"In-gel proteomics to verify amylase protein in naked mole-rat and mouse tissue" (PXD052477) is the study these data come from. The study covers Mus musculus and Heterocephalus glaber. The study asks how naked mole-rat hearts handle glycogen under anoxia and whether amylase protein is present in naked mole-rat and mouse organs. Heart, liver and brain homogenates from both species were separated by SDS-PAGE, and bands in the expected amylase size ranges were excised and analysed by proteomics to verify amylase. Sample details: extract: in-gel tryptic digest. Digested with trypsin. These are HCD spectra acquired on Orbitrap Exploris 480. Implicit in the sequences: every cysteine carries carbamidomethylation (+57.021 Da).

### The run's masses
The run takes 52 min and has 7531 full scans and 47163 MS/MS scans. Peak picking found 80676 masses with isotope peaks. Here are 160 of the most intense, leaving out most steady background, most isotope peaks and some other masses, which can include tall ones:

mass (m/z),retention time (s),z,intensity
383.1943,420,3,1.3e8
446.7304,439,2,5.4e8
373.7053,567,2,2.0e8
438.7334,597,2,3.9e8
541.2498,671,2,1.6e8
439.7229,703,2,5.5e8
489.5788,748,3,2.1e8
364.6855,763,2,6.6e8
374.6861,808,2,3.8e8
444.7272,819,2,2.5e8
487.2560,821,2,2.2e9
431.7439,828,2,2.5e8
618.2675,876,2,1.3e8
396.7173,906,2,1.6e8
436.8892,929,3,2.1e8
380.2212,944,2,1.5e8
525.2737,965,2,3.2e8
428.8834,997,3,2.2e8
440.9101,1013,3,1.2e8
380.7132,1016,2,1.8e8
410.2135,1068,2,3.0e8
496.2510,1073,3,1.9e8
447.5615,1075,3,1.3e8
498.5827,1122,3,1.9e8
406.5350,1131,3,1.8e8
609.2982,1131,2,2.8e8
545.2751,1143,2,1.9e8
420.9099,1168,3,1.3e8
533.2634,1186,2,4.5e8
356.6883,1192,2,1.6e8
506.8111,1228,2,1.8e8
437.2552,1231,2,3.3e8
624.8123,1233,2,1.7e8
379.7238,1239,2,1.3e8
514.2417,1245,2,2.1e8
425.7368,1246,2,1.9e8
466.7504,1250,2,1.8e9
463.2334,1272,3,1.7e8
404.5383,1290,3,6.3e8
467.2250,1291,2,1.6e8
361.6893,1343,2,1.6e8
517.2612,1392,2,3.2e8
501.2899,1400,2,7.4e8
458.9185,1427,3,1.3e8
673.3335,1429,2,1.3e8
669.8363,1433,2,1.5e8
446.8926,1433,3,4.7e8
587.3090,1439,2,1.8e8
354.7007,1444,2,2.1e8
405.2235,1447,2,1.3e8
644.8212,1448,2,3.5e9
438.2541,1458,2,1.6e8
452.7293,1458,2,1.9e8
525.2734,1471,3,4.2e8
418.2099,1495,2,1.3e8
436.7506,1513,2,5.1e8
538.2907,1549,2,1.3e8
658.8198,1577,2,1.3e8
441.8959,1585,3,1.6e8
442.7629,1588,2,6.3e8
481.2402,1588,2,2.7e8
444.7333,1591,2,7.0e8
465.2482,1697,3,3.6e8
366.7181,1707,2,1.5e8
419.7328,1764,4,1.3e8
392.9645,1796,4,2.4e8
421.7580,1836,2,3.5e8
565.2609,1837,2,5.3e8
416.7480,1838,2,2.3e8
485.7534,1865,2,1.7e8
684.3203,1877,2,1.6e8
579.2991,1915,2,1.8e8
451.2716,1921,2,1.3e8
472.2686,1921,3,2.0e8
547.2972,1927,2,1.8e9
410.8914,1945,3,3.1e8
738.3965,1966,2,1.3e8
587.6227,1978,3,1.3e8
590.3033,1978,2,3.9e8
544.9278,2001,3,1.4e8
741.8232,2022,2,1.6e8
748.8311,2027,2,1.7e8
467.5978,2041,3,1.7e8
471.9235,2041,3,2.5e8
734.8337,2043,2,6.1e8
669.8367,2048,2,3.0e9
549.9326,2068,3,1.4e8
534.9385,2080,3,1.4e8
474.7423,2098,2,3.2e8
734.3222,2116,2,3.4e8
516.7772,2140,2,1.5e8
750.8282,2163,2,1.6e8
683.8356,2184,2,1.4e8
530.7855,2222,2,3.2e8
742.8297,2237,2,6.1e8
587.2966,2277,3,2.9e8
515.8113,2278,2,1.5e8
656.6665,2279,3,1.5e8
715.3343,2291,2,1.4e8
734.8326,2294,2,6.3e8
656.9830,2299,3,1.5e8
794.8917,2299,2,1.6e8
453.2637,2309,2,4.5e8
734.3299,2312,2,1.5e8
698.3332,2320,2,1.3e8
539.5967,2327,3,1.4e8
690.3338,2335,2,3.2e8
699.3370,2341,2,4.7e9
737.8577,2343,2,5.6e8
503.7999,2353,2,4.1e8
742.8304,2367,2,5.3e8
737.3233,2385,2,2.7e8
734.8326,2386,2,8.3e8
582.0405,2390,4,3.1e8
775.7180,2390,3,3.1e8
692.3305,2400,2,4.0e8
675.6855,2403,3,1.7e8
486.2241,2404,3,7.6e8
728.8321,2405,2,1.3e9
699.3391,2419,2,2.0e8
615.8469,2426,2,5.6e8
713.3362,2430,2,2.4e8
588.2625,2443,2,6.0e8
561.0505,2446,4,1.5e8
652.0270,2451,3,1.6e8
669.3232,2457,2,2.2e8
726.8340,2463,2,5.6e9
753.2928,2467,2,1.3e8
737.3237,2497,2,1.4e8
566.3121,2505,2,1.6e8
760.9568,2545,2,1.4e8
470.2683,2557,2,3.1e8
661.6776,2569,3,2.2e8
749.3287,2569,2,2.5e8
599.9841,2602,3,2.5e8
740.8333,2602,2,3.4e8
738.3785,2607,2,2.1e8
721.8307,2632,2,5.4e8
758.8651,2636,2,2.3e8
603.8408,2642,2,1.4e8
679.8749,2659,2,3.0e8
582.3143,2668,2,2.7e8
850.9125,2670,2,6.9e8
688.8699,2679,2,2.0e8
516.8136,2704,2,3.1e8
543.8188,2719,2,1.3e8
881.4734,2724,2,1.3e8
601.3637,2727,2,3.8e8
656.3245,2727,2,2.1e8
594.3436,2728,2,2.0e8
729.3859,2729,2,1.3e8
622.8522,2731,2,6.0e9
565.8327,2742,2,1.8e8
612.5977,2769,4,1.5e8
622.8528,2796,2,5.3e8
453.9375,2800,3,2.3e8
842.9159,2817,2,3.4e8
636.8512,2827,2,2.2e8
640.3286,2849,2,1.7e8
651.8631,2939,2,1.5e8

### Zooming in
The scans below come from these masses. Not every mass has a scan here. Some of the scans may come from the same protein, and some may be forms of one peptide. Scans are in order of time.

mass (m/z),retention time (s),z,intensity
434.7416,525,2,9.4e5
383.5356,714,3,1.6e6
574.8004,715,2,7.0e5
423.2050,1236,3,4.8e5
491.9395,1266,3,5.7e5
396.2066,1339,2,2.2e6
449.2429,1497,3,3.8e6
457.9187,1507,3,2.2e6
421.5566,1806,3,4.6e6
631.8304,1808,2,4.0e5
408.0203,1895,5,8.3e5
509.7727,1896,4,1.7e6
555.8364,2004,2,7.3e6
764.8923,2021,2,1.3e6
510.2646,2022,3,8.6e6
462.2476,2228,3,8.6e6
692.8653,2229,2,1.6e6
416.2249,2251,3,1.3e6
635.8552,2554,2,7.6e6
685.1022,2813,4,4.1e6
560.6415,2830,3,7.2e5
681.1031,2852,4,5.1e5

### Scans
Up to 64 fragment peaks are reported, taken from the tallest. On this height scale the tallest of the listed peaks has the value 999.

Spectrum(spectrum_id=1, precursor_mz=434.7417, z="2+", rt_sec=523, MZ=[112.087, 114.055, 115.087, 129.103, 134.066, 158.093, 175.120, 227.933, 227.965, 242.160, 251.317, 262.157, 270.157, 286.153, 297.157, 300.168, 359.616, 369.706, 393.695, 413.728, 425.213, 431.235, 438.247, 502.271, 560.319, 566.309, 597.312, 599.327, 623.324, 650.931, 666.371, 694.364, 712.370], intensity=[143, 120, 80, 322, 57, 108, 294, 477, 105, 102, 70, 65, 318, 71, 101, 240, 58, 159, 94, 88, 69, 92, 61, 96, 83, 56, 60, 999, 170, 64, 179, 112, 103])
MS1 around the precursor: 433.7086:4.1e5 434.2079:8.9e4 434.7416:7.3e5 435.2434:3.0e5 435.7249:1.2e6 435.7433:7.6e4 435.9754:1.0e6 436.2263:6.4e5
Ranked matches:
1. [Acetyl]-ARPAQGAR (confidence 99%)
From: Annexin (ANXA6, A0A0P6J9X9, Heterocephalus glaber)
Ion assignments: 599.33 y6; 270.16 b2; 175.12 y1; 300.17 y6 2+; 666.37 a7; 623.32 b6; 369.71 y7-NH3 2+; 112.09 R-NH3 immonium; 114.06 b1; 694.36 b7; 158.09 y1-NH3; 242.16 a2; 297.16 internal PAQ; 502.27 y5; 431.24 y4; 286.15 y3-NH3; 425.21 internal PAQGA; 438.25 b4; 566.31 b5

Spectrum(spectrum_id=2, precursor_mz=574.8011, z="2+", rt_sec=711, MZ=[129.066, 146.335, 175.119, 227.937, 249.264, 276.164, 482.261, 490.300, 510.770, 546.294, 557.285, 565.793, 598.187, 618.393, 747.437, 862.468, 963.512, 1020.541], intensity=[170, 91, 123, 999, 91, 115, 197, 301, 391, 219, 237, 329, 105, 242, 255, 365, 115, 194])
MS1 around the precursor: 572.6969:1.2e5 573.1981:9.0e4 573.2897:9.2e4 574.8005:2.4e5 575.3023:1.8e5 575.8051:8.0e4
Ranked matches:
1. GAGTDEKTLTR (confidence 99%)
From: Annexin (ANXA6, A0A0P6J9X9, Heterocephalus glaber)
Ion assignments: 510.77 y9 2+; 862.47 y7; 565.79 prec-H2O 2+; 490.30 y4; 747.44 y6; 618.39 y5; 546.29 y10 2+; 482.26 y8 2+; 1020.54 y9; 129.07 b2; 175.12 y1; 276.16 y2; 963.51 y8

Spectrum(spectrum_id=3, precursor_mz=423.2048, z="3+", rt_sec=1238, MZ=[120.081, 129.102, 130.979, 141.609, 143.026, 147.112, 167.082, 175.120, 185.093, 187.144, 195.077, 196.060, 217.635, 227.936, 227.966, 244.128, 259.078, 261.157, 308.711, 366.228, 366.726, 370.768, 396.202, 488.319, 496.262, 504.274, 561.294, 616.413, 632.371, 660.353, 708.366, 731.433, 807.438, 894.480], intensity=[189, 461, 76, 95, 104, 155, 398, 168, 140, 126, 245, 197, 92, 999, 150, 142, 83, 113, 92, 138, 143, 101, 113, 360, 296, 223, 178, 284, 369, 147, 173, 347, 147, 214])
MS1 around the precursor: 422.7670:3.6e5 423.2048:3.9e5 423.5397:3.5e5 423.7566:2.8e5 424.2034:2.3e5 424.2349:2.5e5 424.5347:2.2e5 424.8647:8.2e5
Ranked matches:
1. EM[Oxidation]PSVFGKDNK (confidence 99%)
From: EH domain-containing protein 3 (Ehd3, G5B8M4, Heterocephalus glaber)
Ion assignments: 129.10 y1-H2O; 496.26 y9 2+; 504.27 y4; 894.48 y8; 120.08 F immonium; 561.29 y5; 708.37 y6; 147.11 y1; 807.44 y7; 244.13 y2-NH3; 261.16 y2; 259.08 b2-H2O

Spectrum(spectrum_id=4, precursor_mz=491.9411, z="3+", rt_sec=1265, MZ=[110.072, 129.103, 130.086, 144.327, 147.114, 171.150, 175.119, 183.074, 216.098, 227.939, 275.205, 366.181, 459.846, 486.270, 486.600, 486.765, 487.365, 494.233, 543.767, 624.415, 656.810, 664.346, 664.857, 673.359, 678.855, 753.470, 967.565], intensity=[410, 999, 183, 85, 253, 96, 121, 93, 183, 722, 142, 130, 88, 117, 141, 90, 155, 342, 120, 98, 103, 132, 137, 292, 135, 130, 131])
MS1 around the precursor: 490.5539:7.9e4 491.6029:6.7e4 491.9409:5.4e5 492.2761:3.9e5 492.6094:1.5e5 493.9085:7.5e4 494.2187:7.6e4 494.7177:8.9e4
Ranked matches:
1. KTNYDVEHVIKK (confidence 99%)
From: Annexin (ANXA6, A0A0P6J9X9, Heterocephalus glaber)
Ion assignments: 129.10 y1-H2O; 110.07 H immonium; 494.23 b8 2+; 673.36 y11 2+; 147.11 y1; 130.09 y1-NH3; 216.10 internal TN; 487.37 y4; 275.21 y2; 486.60 prec-NH3 3+ 13C; 664.86 y11-NH3 2+; 664.35 b11 2+; 967.57 y8; 366.18 internal VEH; 753.47 y6; 543.77 b9 2+; 486.27 prec-NH3 3+; 624.42 y5

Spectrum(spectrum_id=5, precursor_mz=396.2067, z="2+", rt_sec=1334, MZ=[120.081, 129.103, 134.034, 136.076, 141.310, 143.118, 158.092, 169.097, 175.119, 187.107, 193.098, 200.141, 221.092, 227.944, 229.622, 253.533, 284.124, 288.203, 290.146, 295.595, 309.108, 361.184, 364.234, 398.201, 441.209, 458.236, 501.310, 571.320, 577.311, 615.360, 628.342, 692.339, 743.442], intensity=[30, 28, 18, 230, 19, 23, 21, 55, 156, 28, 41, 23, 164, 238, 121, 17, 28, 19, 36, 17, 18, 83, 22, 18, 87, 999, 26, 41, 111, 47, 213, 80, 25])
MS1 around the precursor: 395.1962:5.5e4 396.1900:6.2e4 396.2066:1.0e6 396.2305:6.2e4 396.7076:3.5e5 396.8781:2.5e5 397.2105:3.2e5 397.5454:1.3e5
Ranked matches:
1. YGIPADR (confidence 99%)
From: Acyltransferase (Mogat3, A0AAX6NZG5, Heterocephalus glaber)
Ion assignments: 458.24 y4; 136.08 Y immonium; 628.34 y6; 221.09 b2; 175.12 y1; 229.62 y4 2+; 441.21 y4-NH3; 361.18 y3; 169.10 internal PA; 571.32 y5; 193.10 a2; 290.15 y2; 284.12 internal PAD; 158.09 y1-NH3

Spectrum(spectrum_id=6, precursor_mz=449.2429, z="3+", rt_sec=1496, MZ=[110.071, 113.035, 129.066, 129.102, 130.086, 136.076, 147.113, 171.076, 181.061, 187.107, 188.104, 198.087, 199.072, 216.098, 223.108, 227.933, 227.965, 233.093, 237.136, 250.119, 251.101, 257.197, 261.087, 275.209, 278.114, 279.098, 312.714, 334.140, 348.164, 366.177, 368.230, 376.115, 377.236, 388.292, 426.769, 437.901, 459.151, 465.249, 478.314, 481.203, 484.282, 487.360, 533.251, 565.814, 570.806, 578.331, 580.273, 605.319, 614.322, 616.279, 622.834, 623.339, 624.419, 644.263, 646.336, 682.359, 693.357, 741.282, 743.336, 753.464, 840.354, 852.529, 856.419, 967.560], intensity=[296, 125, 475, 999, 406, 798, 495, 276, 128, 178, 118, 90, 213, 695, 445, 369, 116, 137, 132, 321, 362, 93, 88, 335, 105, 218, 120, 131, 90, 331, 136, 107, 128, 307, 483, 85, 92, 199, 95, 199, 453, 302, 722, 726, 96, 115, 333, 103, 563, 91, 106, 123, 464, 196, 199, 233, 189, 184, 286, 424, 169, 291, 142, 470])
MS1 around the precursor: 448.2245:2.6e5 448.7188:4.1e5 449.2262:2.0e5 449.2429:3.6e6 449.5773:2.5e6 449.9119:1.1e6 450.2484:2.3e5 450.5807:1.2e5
Relative to scan 4, the neutral mass is about 128.09 Da lighter. Recurring here: that scan's y1, y2, y4, y5, y6 and y8.
Ranked matches:
1. TNYDVEHVIKK (confidence 99%)
From: Annexin (ANXA6, A0A0P6J9X9, Heterocephalus glaber)
Ion assignments: 129.10 y1-H2O; 136.08 Y immonium; 565.81 y9 2+; 216.10 b2; 614.32 y10-NH3 2+; 147.11 y1; 426.77 y7 2+; 967.56 y8; 624.42 y5; 484.28 y8 2+; 753.46 y6; 130.09 y1-NH3; 251.10 internal YD-CO; 275.21 y2; 366.18 internal VEH; 250.12 internal NY-CO; 388.29 y3; 487.36 y4; 110.07 H immonium; 852.53 y7; 279.10 internal YD; 199.07 b2-NH3; 481.20 internal DVEH; 465.25 internal VEHV; 368.23 y6-H2O 2+; 237.14 internal HV; 377.24 y6 2+; 623.34 y10 2+ 13C; 312.71 y5 2+; 188.10 a2; 622.83 y10 2+; 278.11 internal NY; 478.31 internal HVIK; 257.20 y2-H2O; 198.09 b2-H2O; 348.16 internal VEH-H2O

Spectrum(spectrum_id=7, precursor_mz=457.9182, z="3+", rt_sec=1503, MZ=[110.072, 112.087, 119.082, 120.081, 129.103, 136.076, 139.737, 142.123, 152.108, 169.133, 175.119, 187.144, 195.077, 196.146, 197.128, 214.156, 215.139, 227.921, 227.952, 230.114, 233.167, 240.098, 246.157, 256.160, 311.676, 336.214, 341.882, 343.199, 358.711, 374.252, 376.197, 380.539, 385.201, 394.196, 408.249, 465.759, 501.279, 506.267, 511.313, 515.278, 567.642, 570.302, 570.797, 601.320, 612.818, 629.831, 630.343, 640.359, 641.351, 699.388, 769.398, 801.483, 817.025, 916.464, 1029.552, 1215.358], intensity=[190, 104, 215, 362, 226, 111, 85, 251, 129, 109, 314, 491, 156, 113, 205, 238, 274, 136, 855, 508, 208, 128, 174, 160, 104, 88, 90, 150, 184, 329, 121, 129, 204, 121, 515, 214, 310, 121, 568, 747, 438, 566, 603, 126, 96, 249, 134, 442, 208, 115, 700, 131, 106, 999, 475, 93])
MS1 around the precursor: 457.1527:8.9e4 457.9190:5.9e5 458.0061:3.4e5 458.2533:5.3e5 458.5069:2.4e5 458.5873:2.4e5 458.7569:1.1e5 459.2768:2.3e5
Ranked matches:
1. LTQLFEEHKAR (confidence 99%)
From: Acyltransferase (Mogat3, A0AAX6NZG5, Heterocephalus glaber)
Ion assignments: 916.46 y7; 515.28 y8 2+; 769.40 y6; 570.80 y9-NH3 2+; 511.31 y4; 570.30 y9-H2O 2+; 230.11 internal TQ; 187.14 a2; 1029.55 y8; 640.36 y5; 120.08 F immonium; 374.25 y3; 175.12 y1; 215.14 b2; 629.83 y10 2+; 197.13 b2-H2O; 385.20 y6 2+; 110.07 H immonium; 246.16 y2; 256.16 y4 2+; 343.20 b3; 376.20 y6-H2O 2+; 506.27 y8-H2O 2+; 112.09 R-NH3 immonium; 311.68 y5-H2O 2+

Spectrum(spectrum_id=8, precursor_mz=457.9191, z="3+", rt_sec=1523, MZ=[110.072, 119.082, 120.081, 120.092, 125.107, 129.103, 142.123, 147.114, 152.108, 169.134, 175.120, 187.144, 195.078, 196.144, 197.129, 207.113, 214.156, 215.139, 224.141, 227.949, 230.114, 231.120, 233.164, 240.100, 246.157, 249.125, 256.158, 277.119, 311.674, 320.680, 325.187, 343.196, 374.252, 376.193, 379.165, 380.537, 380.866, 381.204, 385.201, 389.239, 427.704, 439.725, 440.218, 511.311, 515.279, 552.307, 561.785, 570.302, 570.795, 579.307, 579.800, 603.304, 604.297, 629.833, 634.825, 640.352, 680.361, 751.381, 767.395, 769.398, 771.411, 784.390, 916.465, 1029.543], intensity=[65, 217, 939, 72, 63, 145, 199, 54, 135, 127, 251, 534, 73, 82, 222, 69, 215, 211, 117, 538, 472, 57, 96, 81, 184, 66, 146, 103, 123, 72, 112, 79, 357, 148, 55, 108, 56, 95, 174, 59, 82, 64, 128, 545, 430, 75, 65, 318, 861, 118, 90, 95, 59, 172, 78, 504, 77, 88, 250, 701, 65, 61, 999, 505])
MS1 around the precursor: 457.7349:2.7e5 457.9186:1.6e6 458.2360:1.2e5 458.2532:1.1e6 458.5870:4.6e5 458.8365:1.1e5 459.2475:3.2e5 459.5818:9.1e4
The same precursor as scan 7 and at about the same time. Recurring here: that scan's y4 2+, y5, y6, y6 2+, y7, y8, y8 2+ and y10 2+.
Ranked matches:
1. LTQLFEEHKAR (confidence 99%)
From: Acyltransferase (Mogat3, A0AAX6NZG5, Heterocephalus glaber)
Ion assignments: 916.47 y7; 120.08 F immonium; 570.80 y9-NH3 2+; 769.40 y6; 511.31 y4; 187.14 a2; 1029.54 y8; 640.35 y5; 230.11 internal TQ; 515.28 y8 2+; 374.25 y3; 570.30 y9-H2O 2+; 175.12 y1; 197.13 b2-H2O; 215.14 b2; 246.16 y2; 385.20 y6 2+; 629.83 y10 2+; 376.19 y6-H2O 2+; 256.16 y4 2+; 311.67 y5-H2O 2+; 579.31 y9 2+; 325.19 b3-H2O; 277.12 internal FE; 751.38 y6-H2O; 343.20 b3; 320.68 y5 2+; 249.13 internal FE-CO; 110.07 H immonium

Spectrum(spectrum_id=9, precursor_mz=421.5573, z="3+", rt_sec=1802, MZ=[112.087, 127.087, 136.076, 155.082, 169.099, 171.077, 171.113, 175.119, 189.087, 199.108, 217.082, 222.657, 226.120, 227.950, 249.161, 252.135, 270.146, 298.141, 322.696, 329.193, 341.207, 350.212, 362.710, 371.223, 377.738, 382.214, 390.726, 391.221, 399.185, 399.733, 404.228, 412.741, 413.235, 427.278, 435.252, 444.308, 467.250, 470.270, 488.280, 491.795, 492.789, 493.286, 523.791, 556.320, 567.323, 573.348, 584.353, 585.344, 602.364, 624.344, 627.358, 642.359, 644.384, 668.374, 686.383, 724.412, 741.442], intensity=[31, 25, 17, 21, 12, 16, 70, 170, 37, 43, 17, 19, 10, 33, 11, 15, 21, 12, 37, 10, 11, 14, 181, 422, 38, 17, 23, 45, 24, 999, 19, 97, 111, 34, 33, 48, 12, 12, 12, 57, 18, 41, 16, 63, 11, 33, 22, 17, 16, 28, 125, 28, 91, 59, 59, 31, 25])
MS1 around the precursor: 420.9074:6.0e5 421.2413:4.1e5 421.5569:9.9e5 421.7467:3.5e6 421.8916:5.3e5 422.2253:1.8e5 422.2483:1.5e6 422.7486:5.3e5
Ranked matches:
1. SEIDM[Oxidation]LNIRR (confidence 90%)
From: Annexin (ANXA6, A0A0P6J9X9, Heterocephalus glaber)
Ion assignments: 175.12 y1; 491.80 y8-CH4SO 2+; 444.31 y3; 189.09 a2; 427.28 y3-NH3; 435.25 y7-CH4SO 2+; 112.09 R-NH3 immonium; 222.66 y3 2+; 217.08 b2; 523.79 y8 2+; 467.25 y7 2+

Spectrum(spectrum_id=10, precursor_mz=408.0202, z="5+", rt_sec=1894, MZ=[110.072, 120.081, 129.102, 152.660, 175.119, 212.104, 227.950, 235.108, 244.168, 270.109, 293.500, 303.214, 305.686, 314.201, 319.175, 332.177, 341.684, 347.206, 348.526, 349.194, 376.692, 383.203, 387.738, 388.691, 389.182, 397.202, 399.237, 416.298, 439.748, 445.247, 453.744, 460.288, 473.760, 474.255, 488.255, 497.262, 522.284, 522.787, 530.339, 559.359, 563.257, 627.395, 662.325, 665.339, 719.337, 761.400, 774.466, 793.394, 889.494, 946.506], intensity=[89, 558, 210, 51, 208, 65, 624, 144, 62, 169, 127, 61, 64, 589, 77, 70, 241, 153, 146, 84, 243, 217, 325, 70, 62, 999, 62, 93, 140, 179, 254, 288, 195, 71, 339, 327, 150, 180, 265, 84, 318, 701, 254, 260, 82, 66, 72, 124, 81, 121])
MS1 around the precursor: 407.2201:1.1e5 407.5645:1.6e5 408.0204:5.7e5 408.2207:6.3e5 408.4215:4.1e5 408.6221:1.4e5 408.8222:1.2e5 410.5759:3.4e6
Ranked matches:
1. IEREHQISPGDFPNLKR (confidence 99%)
From: EH domain-containing protein 3 (Ehd3, G5B8M4, Heterocephalus glaber)
Ion assignments: 397.20 b6 2+; 627.40 y5; 314.20 y5 2+; 120.08 F immonium; 488.26 b8-H2O 2+; 497.26 b8 2+; 387.74 y6 2+; 530.34 y4; 665.34 b5; 453.74 b7 2+; 383.20 b10 3+; 175.12 y1; 473.76 y8 2+; 522.79 y9 2+ 13C; 445.25 y7 2+; 270.11 internal PGD; 522.28 y9 2+; 348.53 y9 3+; 793.39 b6; 946.51 y8; 416.30 y3; 110.07 H immonium; 889.49 y7; 774.47 y6; 388.69 b6-NH3 2+; 212.10 internal PN; 305.69 y5-NH3 2+; 399.24 b3; 303.21 y2
Likely co-fragmented peptide: RFSGDVVLTAR, 3+, precursor 407.57. Ions: 347.21 y3; 460.29 y4; 559.36 y5; 563.26 b5; 662.33 b6; 761.40 b7

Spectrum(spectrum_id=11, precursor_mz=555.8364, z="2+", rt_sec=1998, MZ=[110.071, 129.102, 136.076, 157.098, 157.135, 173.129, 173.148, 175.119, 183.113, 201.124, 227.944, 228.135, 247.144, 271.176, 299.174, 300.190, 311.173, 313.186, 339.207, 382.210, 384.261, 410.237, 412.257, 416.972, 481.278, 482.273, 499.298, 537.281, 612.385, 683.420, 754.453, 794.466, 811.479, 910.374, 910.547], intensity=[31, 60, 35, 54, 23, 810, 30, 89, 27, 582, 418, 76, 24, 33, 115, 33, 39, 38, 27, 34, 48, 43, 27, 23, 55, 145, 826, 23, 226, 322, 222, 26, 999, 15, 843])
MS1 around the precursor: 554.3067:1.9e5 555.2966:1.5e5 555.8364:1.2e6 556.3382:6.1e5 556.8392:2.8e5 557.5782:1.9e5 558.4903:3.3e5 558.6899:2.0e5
Ranked matches:
1. TVVGAAIPVQR (confidence 99%)
From: Acyltransferase (Mogat3, A0AAX6NZG5, Heterocephalus glaber)
Ion assignments: 811.48 y8; 910.55 y9; 499.30 y4; 173.13 a2; 201.12 b2; 683.42 y6; 612.39 y5; 754.45 y7; 482.27 y4-NH3; 299.17 internal VGAA; 175.12 y1; 228.14 internal VQ; 129.10 internal VG-CO; 481.28 b6-H2O; 157.10 internal VG; 410.24 b5-H2O; 313.19 internal GAAI; 300.19 b3; 339.21 b4-H2O; 183.11 b2-H2O

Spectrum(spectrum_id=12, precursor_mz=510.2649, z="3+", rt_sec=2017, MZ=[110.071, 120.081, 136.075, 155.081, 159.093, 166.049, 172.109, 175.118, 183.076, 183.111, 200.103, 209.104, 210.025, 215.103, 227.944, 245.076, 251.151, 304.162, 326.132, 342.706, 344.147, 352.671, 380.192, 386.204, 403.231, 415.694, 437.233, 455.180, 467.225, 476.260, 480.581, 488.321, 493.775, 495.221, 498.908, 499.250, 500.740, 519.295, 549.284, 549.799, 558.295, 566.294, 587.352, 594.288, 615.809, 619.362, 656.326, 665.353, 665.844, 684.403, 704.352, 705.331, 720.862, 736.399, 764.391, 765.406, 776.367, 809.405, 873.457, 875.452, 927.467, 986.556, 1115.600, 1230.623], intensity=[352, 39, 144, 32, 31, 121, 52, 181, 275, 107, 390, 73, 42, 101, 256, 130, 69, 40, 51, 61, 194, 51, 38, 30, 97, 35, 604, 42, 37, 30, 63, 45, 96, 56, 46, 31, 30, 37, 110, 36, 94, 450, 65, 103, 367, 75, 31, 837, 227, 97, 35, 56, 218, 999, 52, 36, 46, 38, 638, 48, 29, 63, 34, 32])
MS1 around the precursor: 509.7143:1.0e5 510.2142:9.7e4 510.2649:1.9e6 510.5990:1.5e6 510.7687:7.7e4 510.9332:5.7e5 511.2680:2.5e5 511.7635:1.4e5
Ranked matches:
1. AQVDELHAVYVER (confidence 99%)
From: Acyltransferase (Mogat3, A0AAX6NZG5, Heterocephalus glaber)
Ion assignments: 736.40 y6; 873.46 y7; 437.23 y7 2+; 566.29 y4; 200.10 b2; 615.81 y10 2+; 110.07 H immonium; 183.08 b2-NH3; 720.86 y12-NH3 2+; 344.15 internal VDE; 175.12 y1; 136.08 Y immonium; 245.08 internal DE; 215.10 internal VD; 403.23 y3; 493.78 y8 2+; 558.30 y9 2+; 209.10 internal HA; 251.15 internal LH; 495.22 internal DELH; 172.11 a2; 304.16 y2; 380.19 internal ELH; 1230.62 y10; 656.33 b6; 386.20 y3-NH3

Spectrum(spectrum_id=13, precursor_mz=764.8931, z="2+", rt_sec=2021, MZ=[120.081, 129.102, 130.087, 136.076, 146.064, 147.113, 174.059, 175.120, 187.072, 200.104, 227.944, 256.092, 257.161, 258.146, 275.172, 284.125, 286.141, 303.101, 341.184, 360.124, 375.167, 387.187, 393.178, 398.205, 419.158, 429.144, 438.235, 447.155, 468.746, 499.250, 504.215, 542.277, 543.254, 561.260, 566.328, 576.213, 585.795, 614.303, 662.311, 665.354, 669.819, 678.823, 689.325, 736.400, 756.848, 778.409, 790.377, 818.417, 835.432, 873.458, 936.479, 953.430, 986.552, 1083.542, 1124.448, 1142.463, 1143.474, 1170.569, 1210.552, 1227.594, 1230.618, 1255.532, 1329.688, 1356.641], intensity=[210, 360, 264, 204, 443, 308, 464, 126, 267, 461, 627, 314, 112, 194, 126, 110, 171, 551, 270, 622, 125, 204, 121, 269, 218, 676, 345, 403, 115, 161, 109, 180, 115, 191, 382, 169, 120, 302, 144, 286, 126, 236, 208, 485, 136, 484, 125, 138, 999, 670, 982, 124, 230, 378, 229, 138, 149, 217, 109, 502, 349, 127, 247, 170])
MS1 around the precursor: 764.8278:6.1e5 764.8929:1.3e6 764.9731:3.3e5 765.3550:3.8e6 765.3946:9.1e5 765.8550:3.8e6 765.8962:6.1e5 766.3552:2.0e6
The same neutral mass as scan 12, in a different charge state and at about the same time. Recurring here: that scan's b2, y1, y6, y7 and y10.
Ranked matches:
1. AQVDELHAVYVER (confidence 99%)
From: Acyltransferase (Mogat3, A0AAX6NZG5, Heterocephalus glaber)
Ion assignments: 873.46 y7; 736.40 y6; 200.10 b2; 1230.62 y10; 665.35 y5; 1329.69 y11; 986.55 y8; 136.08 Y immonium; 175.12 y1

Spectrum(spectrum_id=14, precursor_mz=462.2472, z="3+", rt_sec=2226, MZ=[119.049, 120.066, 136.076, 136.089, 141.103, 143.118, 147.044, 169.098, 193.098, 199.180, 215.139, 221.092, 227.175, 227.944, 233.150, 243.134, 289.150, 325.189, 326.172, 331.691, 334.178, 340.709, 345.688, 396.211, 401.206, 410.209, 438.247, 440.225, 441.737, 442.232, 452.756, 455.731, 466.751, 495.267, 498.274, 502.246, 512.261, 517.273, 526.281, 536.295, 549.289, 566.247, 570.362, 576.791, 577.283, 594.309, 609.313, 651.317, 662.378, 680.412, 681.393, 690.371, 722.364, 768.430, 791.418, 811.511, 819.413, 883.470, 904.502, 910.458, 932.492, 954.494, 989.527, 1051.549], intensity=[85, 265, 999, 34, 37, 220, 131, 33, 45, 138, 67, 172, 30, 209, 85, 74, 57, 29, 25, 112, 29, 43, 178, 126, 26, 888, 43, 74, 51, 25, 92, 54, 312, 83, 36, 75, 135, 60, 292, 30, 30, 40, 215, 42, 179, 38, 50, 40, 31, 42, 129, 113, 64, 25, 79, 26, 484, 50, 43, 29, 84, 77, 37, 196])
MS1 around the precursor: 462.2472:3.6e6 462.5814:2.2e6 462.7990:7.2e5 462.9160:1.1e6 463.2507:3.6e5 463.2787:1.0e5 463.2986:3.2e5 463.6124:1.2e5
Relative to scan 5, this peptide measures about 593.32 Da heavier. Shared peaks include scan 5's b2. Moved by the same mass, divided by the ion's charge: that scan's y1 to 768.43 (y6 here), y2 to 883.47 (y7 here), y3 to 954.49 (y8 here), y4 to 1051.55 (y9 here), y4 2+ to 526.28 (y9 2+ here).
Ranked matches:
1. YGIPADRHLELT (confidence 99%)
From: Acyltransferase (Mogat3, A0AAX6NZG5, Heterocephalus glaber)
Ion assignments: 136.08 Y immonium; 526.28 y9 2+; 120.07 y1; 1051.55 y9; 577.28 internal PADRH; 221.09 b2; 690.37 internal PADRHL; 233.15 y2; 954.49 y8; 440.23 internal PADR; 215.14 y2-H2O; 517.27 y9-H2O 2+; 455.73 b8 2+; 883.47 y7; 193.10 a2; 576.79 b10 2+; 536.30 internal RHLE; 334.18 b3; 910.46 b8; 768.43 y6; 442.23 y7 2+

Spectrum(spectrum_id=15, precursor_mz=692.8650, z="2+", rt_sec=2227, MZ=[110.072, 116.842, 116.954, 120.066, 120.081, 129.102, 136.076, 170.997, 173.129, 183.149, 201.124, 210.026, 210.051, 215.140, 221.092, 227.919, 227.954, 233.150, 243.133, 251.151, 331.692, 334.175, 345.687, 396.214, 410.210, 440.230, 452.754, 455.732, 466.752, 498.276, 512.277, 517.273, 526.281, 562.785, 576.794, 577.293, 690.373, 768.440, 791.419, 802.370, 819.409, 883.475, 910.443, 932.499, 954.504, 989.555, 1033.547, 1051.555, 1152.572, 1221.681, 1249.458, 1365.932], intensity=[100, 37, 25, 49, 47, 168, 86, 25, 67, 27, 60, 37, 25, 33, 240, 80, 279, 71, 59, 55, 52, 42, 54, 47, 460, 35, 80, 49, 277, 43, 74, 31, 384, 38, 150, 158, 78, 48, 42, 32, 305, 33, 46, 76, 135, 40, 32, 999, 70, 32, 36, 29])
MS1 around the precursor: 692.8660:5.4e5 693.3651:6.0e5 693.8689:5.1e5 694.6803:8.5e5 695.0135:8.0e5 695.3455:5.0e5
Same neutral mass as scan 14, in a different charge state and at about the same time. The peaks in common include that scan's b10 2+, y1, y2, y6, y7, y8, y9 and y9 2+.
Ranked matches:
1. YGIPADRHLELT (confidence 99%)
From: Acyltransferase (Mogat3, A0AAX6NZG5, Heterocephalus glaber)
Ion assignments: 1051.56 y9; 526.28 y9 2+; 221.09 b2; 577.29 b10 2+ 13C; 576.79 b10 2+; 954.50 y8; 110.07 H immonium; 136.08 Y immonium; 690.37 internal PADRHL; 512.28 b9 2+; 233.15 y2; 1152.57 b10; 243.13 internal LE; 251.15 internal HL; 455.73 b8 2+; 120.07 y1; 768.44 y6; 910.44 b8; 334.18 b3; 440.23 internal PADR; 883.48 y7; 215.14 y2-H2O; 1033.55 y9-H2O; 1221.68 y11; 517.27 y9-H2O 2+

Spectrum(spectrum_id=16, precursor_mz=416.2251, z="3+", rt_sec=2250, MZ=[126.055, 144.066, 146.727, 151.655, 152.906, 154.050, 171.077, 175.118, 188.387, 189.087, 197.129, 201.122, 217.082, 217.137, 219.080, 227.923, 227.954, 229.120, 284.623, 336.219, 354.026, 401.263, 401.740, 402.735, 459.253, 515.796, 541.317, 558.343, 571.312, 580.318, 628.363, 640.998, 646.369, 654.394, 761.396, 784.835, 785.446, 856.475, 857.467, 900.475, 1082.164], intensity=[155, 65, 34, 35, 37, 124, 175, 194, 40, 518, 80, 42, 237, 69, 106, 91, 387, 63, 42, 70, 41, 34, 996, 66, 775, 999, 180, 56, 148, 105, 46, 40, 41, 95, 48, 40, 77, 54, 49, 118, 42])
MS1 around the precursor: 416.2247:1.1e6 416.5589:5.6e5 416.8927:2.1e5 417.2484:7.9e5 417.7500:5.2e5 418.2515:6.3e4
Relative to scan 9, the neutral mass is about 16.00 Da lighter. Recurring here: scan 9's b2 and y1. Moved by the same mass, divided by the ion's charge: that scan's y7 2+ to 459.25, y8 2+ to 515.80.
Ranked matches:
1. SEIDMLNIRR (confidence 99%)
From: Annexin (ANXA6, A0A0P6J9X9, Heterocephalus glaber)
Ion assignments: 515.80 y8 2+; 401.74 y6 2+; 459.25 y7 2+; 189.09 a2; 217.08 b2; 175.12 y1; 541.32 y4-NH3; 571.31 y9-H2O 2+; 900.48 y7-NH3; 580.32 y9 2+; 785.45 y6-NH3; 336.22 y5 2+; 229.12 internal ID; 558.34 y4; 201.12 internal ID-CO

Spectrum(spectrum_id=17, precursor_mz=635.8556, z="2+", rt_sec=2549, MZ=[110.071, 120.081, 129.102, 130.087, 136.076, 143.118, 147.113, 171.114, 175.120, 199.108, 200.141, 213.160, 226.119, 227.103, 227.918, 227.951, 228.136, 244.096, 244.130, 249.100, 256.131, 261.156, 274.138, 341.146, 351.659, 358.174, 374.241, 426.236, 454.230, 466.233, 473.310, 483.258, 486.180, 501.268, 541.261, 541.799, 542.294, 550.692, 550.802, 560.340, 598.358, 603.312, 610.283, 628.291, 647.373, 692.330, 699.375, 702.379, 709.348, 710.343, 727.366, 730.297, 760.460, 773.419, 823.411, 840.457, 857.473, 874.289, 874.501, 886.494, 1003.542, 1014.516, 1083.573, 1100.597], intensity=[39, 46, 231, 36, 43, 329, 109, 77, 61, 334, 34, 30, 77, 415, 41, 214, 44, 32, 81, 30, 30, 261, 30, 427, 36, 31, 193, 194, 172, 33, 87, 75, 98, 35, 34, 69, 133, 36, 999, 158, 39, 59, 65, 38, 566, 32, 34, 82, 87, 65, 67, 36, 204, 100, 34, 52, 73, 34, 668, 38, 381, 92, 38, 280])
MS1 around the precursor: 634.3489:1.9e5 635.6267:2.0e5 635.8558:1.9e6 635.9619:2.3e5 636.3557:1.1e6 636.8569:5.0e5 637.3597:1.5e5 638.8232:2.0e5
Ranked matches:
1. GLPENISSVLNK (confidence 99%)
From: UTP--glucose-1-phosphate uridylyltransferase (UGP2, A0A0P6J406, Heterocephalus glaber)
Ion assignments: 550.80 y10 2+; 874.50 y8; 647.37 y6; 341.15 internal PEN; 227.10 internal PE; 1003.54 y9; 199.11 internal PE-CO; 143.12 a2; 1100.60 y10; 261.16 y2; 129.10 y1-H2O; 760.46 y7; 374.24 y3; 454.23 internal LPEN; 560.34 y5; 542.29 y10-NH3 2+; 147.11 y1; 473.31 y4; 244.13 y2-NH3; 171.11 b2; 857.47 y8-NH3; 541.80 y10-H2O 2+; 228.14 internal NI; 1083.57 y10-NH3; 628.29 internal PENISS; 130.09 y1-NH3; 200.14 internal NI-CO; 541.26 internal PENIS; 244.10 internal EN; 256.13 internal SSV-H2O; 274.14 internal SSV; 213.16 internal VL
Likely co-fragmented peptide: HSM[Oxidation]NPFCEIAVEEAVR, 3+, precursor 635.63. Ions: 175.12 y1; 486.18 b4; 603.31 y5; 702.38 y6; 730.30 b6; 773.42 y7

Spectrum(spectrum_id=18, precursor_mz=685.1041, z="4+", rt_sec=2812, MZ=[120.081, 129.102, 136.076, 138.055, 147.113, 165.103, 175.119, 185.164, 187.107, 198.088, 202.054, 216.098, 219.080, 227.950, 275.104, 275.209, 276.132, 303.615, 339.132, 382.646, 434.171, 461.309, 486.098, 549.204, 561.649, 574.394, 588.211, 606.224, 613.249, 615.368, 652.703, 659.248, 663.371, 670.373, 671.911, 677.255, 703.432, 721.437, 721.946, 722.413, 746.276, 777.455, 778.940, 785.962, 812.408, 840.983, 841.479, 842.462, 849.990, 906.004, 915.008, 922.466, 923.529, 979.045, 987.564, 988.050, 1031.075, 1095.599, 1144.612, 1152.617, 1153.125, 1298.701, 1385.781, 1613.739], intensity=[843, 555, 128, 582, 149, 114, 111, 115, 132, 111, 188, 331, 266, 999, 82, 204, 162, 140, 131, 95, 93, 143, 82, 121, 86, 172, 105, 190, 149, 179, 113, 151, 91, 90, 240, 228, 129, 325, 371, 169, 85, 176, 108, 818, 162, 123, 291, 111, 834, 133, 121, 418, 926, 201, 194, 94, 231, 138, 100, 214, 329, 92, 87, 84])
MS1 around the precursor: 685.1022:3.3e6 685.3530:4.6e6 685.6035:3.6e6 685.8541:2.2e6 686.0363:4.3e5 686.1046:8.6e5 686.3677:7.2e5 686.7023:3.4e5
Ranked matches:
1. AM[Oxidation]SQDGASQFQEVIRQELELSVKK (confidence 99%)
From: UTP--glucose-1-phosphate uridylyltransferase (UGP2, A0A0P6J406, Heterocephalus glaber)
Ion assignments: 923.53 y15 2+; 120.08 F immonium; 849.99 y14 2+; 785.96 y13 2+; 129.10 y1-H2O; 216.10 internal SQ; 1153.13 y20 2+ 13C; 721.44 y12 2+; 841.48 y14-NH3 2+; 219.08 b2; 671.91 y11 2+; 1031.08 y17 2+; 677.26 b7; 1152.62 y20 2+; 275.21 y2; 979.05 y16-NH3 2+; 987.56 y16 2+; 606.22 b6; 615.37 y10 2+; 777.46 y13-NH3 2+; 574.39 y5; 659.25 b7-H2O; 147.11 y1; 461.31 y4; 187.11 internal SV; 703.43 y6; 840.98 y14-H2O 2+; 549.20 b5; 915.01 y15-NH3 2+; 198.09 internal SQ-H2O; 588.21 b6-H2O; 434.17 b4; 746.28 b8-H2O

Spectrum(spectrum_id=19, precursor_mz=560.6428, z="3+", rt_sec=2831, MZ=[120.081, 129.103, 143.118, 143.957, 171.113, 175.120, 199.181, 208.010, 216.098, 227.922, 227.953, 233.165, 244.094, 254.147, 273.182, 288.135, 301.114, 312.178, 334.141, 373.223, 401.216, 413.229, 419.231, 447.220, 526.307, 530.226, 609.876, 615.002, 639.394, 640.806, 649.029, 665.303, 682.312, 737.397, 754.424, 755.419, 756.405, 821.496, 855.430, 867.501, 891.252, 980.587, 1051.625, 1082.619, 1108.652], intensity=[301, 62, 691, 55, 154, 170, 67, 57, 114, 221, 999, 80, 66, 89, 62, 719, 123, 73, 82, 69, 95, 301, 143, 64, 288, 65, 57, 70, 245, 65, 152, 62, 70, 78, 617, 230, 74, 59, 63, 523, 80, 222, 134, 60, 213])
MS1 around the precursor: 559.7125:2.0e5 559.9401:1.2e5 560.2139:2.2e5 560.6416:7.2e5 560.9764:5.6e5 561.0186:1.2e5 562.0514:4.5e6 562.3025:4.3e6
Ranked matches:
1. GLGTNEGAIIDIITHR (confidence 99%)
From: Annexin (ANXA6, A0A0P6J9X9, Heterocephalus glaber)
Ion assignments: 143.12 a2; 754.42 y6; 867.50 y7; 413.23 y3; 526.31 y4; 639.39 y5; 755.42 y14 2+; 980.59 y8; 1108.65 y10; 175.12 y1; 171.11 b2; 1051.63 y9; 301.11 internal NEG; 216.10 internal TN; 737.40 y6-NH3; 312.18 y2; 682.31 b8-H2O; 244.09 internal NE

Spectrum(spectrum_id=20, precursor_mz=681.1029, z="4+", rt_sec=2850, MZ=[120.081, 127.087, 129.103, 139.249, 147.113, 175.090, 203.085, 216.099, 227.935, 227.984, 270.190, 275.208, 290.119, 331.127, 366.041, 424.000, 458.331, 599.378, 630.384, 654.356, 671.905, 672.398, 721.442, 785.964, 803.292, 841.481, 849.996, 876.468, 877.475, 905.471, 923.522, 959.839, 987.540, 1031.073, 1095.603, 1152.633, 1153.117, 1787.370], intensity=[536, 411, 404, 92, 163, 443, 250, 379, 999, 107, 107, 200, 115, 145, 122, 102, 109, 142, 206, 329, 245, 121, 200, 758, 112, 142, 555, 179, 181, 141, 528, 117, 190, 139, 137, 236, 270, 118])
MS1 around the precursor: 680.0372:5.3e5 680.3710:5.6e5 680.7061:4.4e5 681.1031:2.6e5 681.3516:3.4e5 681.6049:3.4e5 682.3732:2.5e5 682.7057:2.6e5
Against scan 18, the neutral mass is about 16.00 Da lighter. Recurring here: scan 18's y2, y11 2+, y12 2+, y13 2+, y14 2+, y15 2+, y17 2+ and y20 2+.
Ranked matches:
1. AMSQDGASQFQEVIRQELELSVKK (confidence 99%)
From: UTP--glucose-1-phosphate uridylyltransferase (UGP2, A0A0P6J406, Heterocephalus glaber)
Ion assignments: 785.96 y13 2+; 850.00 y14 2+; 120.08 F immonium; 923.52 y15 2+; 175.09 a2; 129.10 y1-H2O; 216.10 internal SQ; 203.09 b2; 671.91 y11 2+; 1152.63 y20 2+; 721.44 y12 2+; 275.21 y2; 987.54 y16 2+; 147.11 y1; 331.13 internal SQD; 841.48 y14-NH3 2+; 1031.07 y17 2+; 290.12 b3

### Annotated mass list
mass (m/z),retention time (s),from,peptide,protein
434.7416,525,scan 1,[Acetyl]-ARPAQGAR,ANXA6
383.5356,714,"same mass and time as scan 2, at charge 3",GAGTDEKTLTR,ANXA6
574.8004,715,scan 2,GAGTDEKTLTR,ANXA6
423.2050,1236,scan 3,EM[Oxidation]PSVFGKDNK,Ehd3
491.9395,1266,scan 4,KTNYDVEHVIKK,ANXA6
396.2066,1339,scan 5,YGIPADR,Mogat3
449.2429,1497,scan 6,TNYDVEHVIKK,ANXA6
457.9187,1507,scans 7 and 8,LTQLFEEHKAR,Mogat3
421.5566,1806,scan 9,SEIDM[Oxidation]LNIRR,ANXA6
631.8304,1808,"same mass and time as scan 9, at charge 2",SEIDM[Oxidation]LNIRR,ANXA6
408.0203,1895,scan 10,IEREHQISPGDFPNLKR,Ehd3
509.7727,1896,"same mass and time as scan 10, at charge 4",IEREHQISPGDFPNLKR,Ehd3
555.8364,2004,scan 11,TVVGAAIPVQR,Mogat3
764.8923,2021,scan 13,AQVDELHAVYVER,Mogat3
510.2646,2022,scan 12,AQVDELHAVYVER,Mogat3
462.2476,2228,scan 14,YGIPADRHLELT,Mogat3
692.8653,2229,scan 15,YGIPADRHLELT,Mogat3
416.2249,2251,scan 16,SEIDMLNIRR,ANXA6
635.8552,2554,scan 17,GLPENISSVLNK,UGP2
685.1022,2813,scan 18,AM[Oxidation]SQDGASQFQEVIRQELELSVKK,UGP2
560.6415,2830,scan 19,GLGTNEGAIIDIITHR,ANXA6
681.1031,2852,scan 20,AMSQDGASQFQEVIRQELELSVKK,UGP2

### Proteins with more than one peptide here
- Scans 1, 2, 4, 6, 9, 16 and 19: 6 peptides of Annexin (ANXA6, A0A0P6J9X9, Heterocephalus glaber). These scans cover residues 2-9, 378-393, 569-580, 614-624 and 630-639 of its 673 residues.
- Scans 3 and 10: 2 peptides of EH domain-containing protein 3 (Ehd3, G5B8M4, Heterocephalus glaber). These scans cover residues 317-327 and 342-358 of its 535 residues.
- Scans 5, 7, 8, 11, 12, 13, 14 and 15: 5 peptides of Acyltransferase (Mogat3, A0AAX6NZG5, Heterocephalus glaber). These scans cover residues 296-306 and 313-348 of its 348 residues.
- Scans 17, 18 and 20: 2 peptides of UTP--glucose-1-phosphate uridylyltransferase (UGP2, A0A0P6J406, Heterocephalus glaber). These scans cover residues 11-34 and 96-107 of its 508 residues.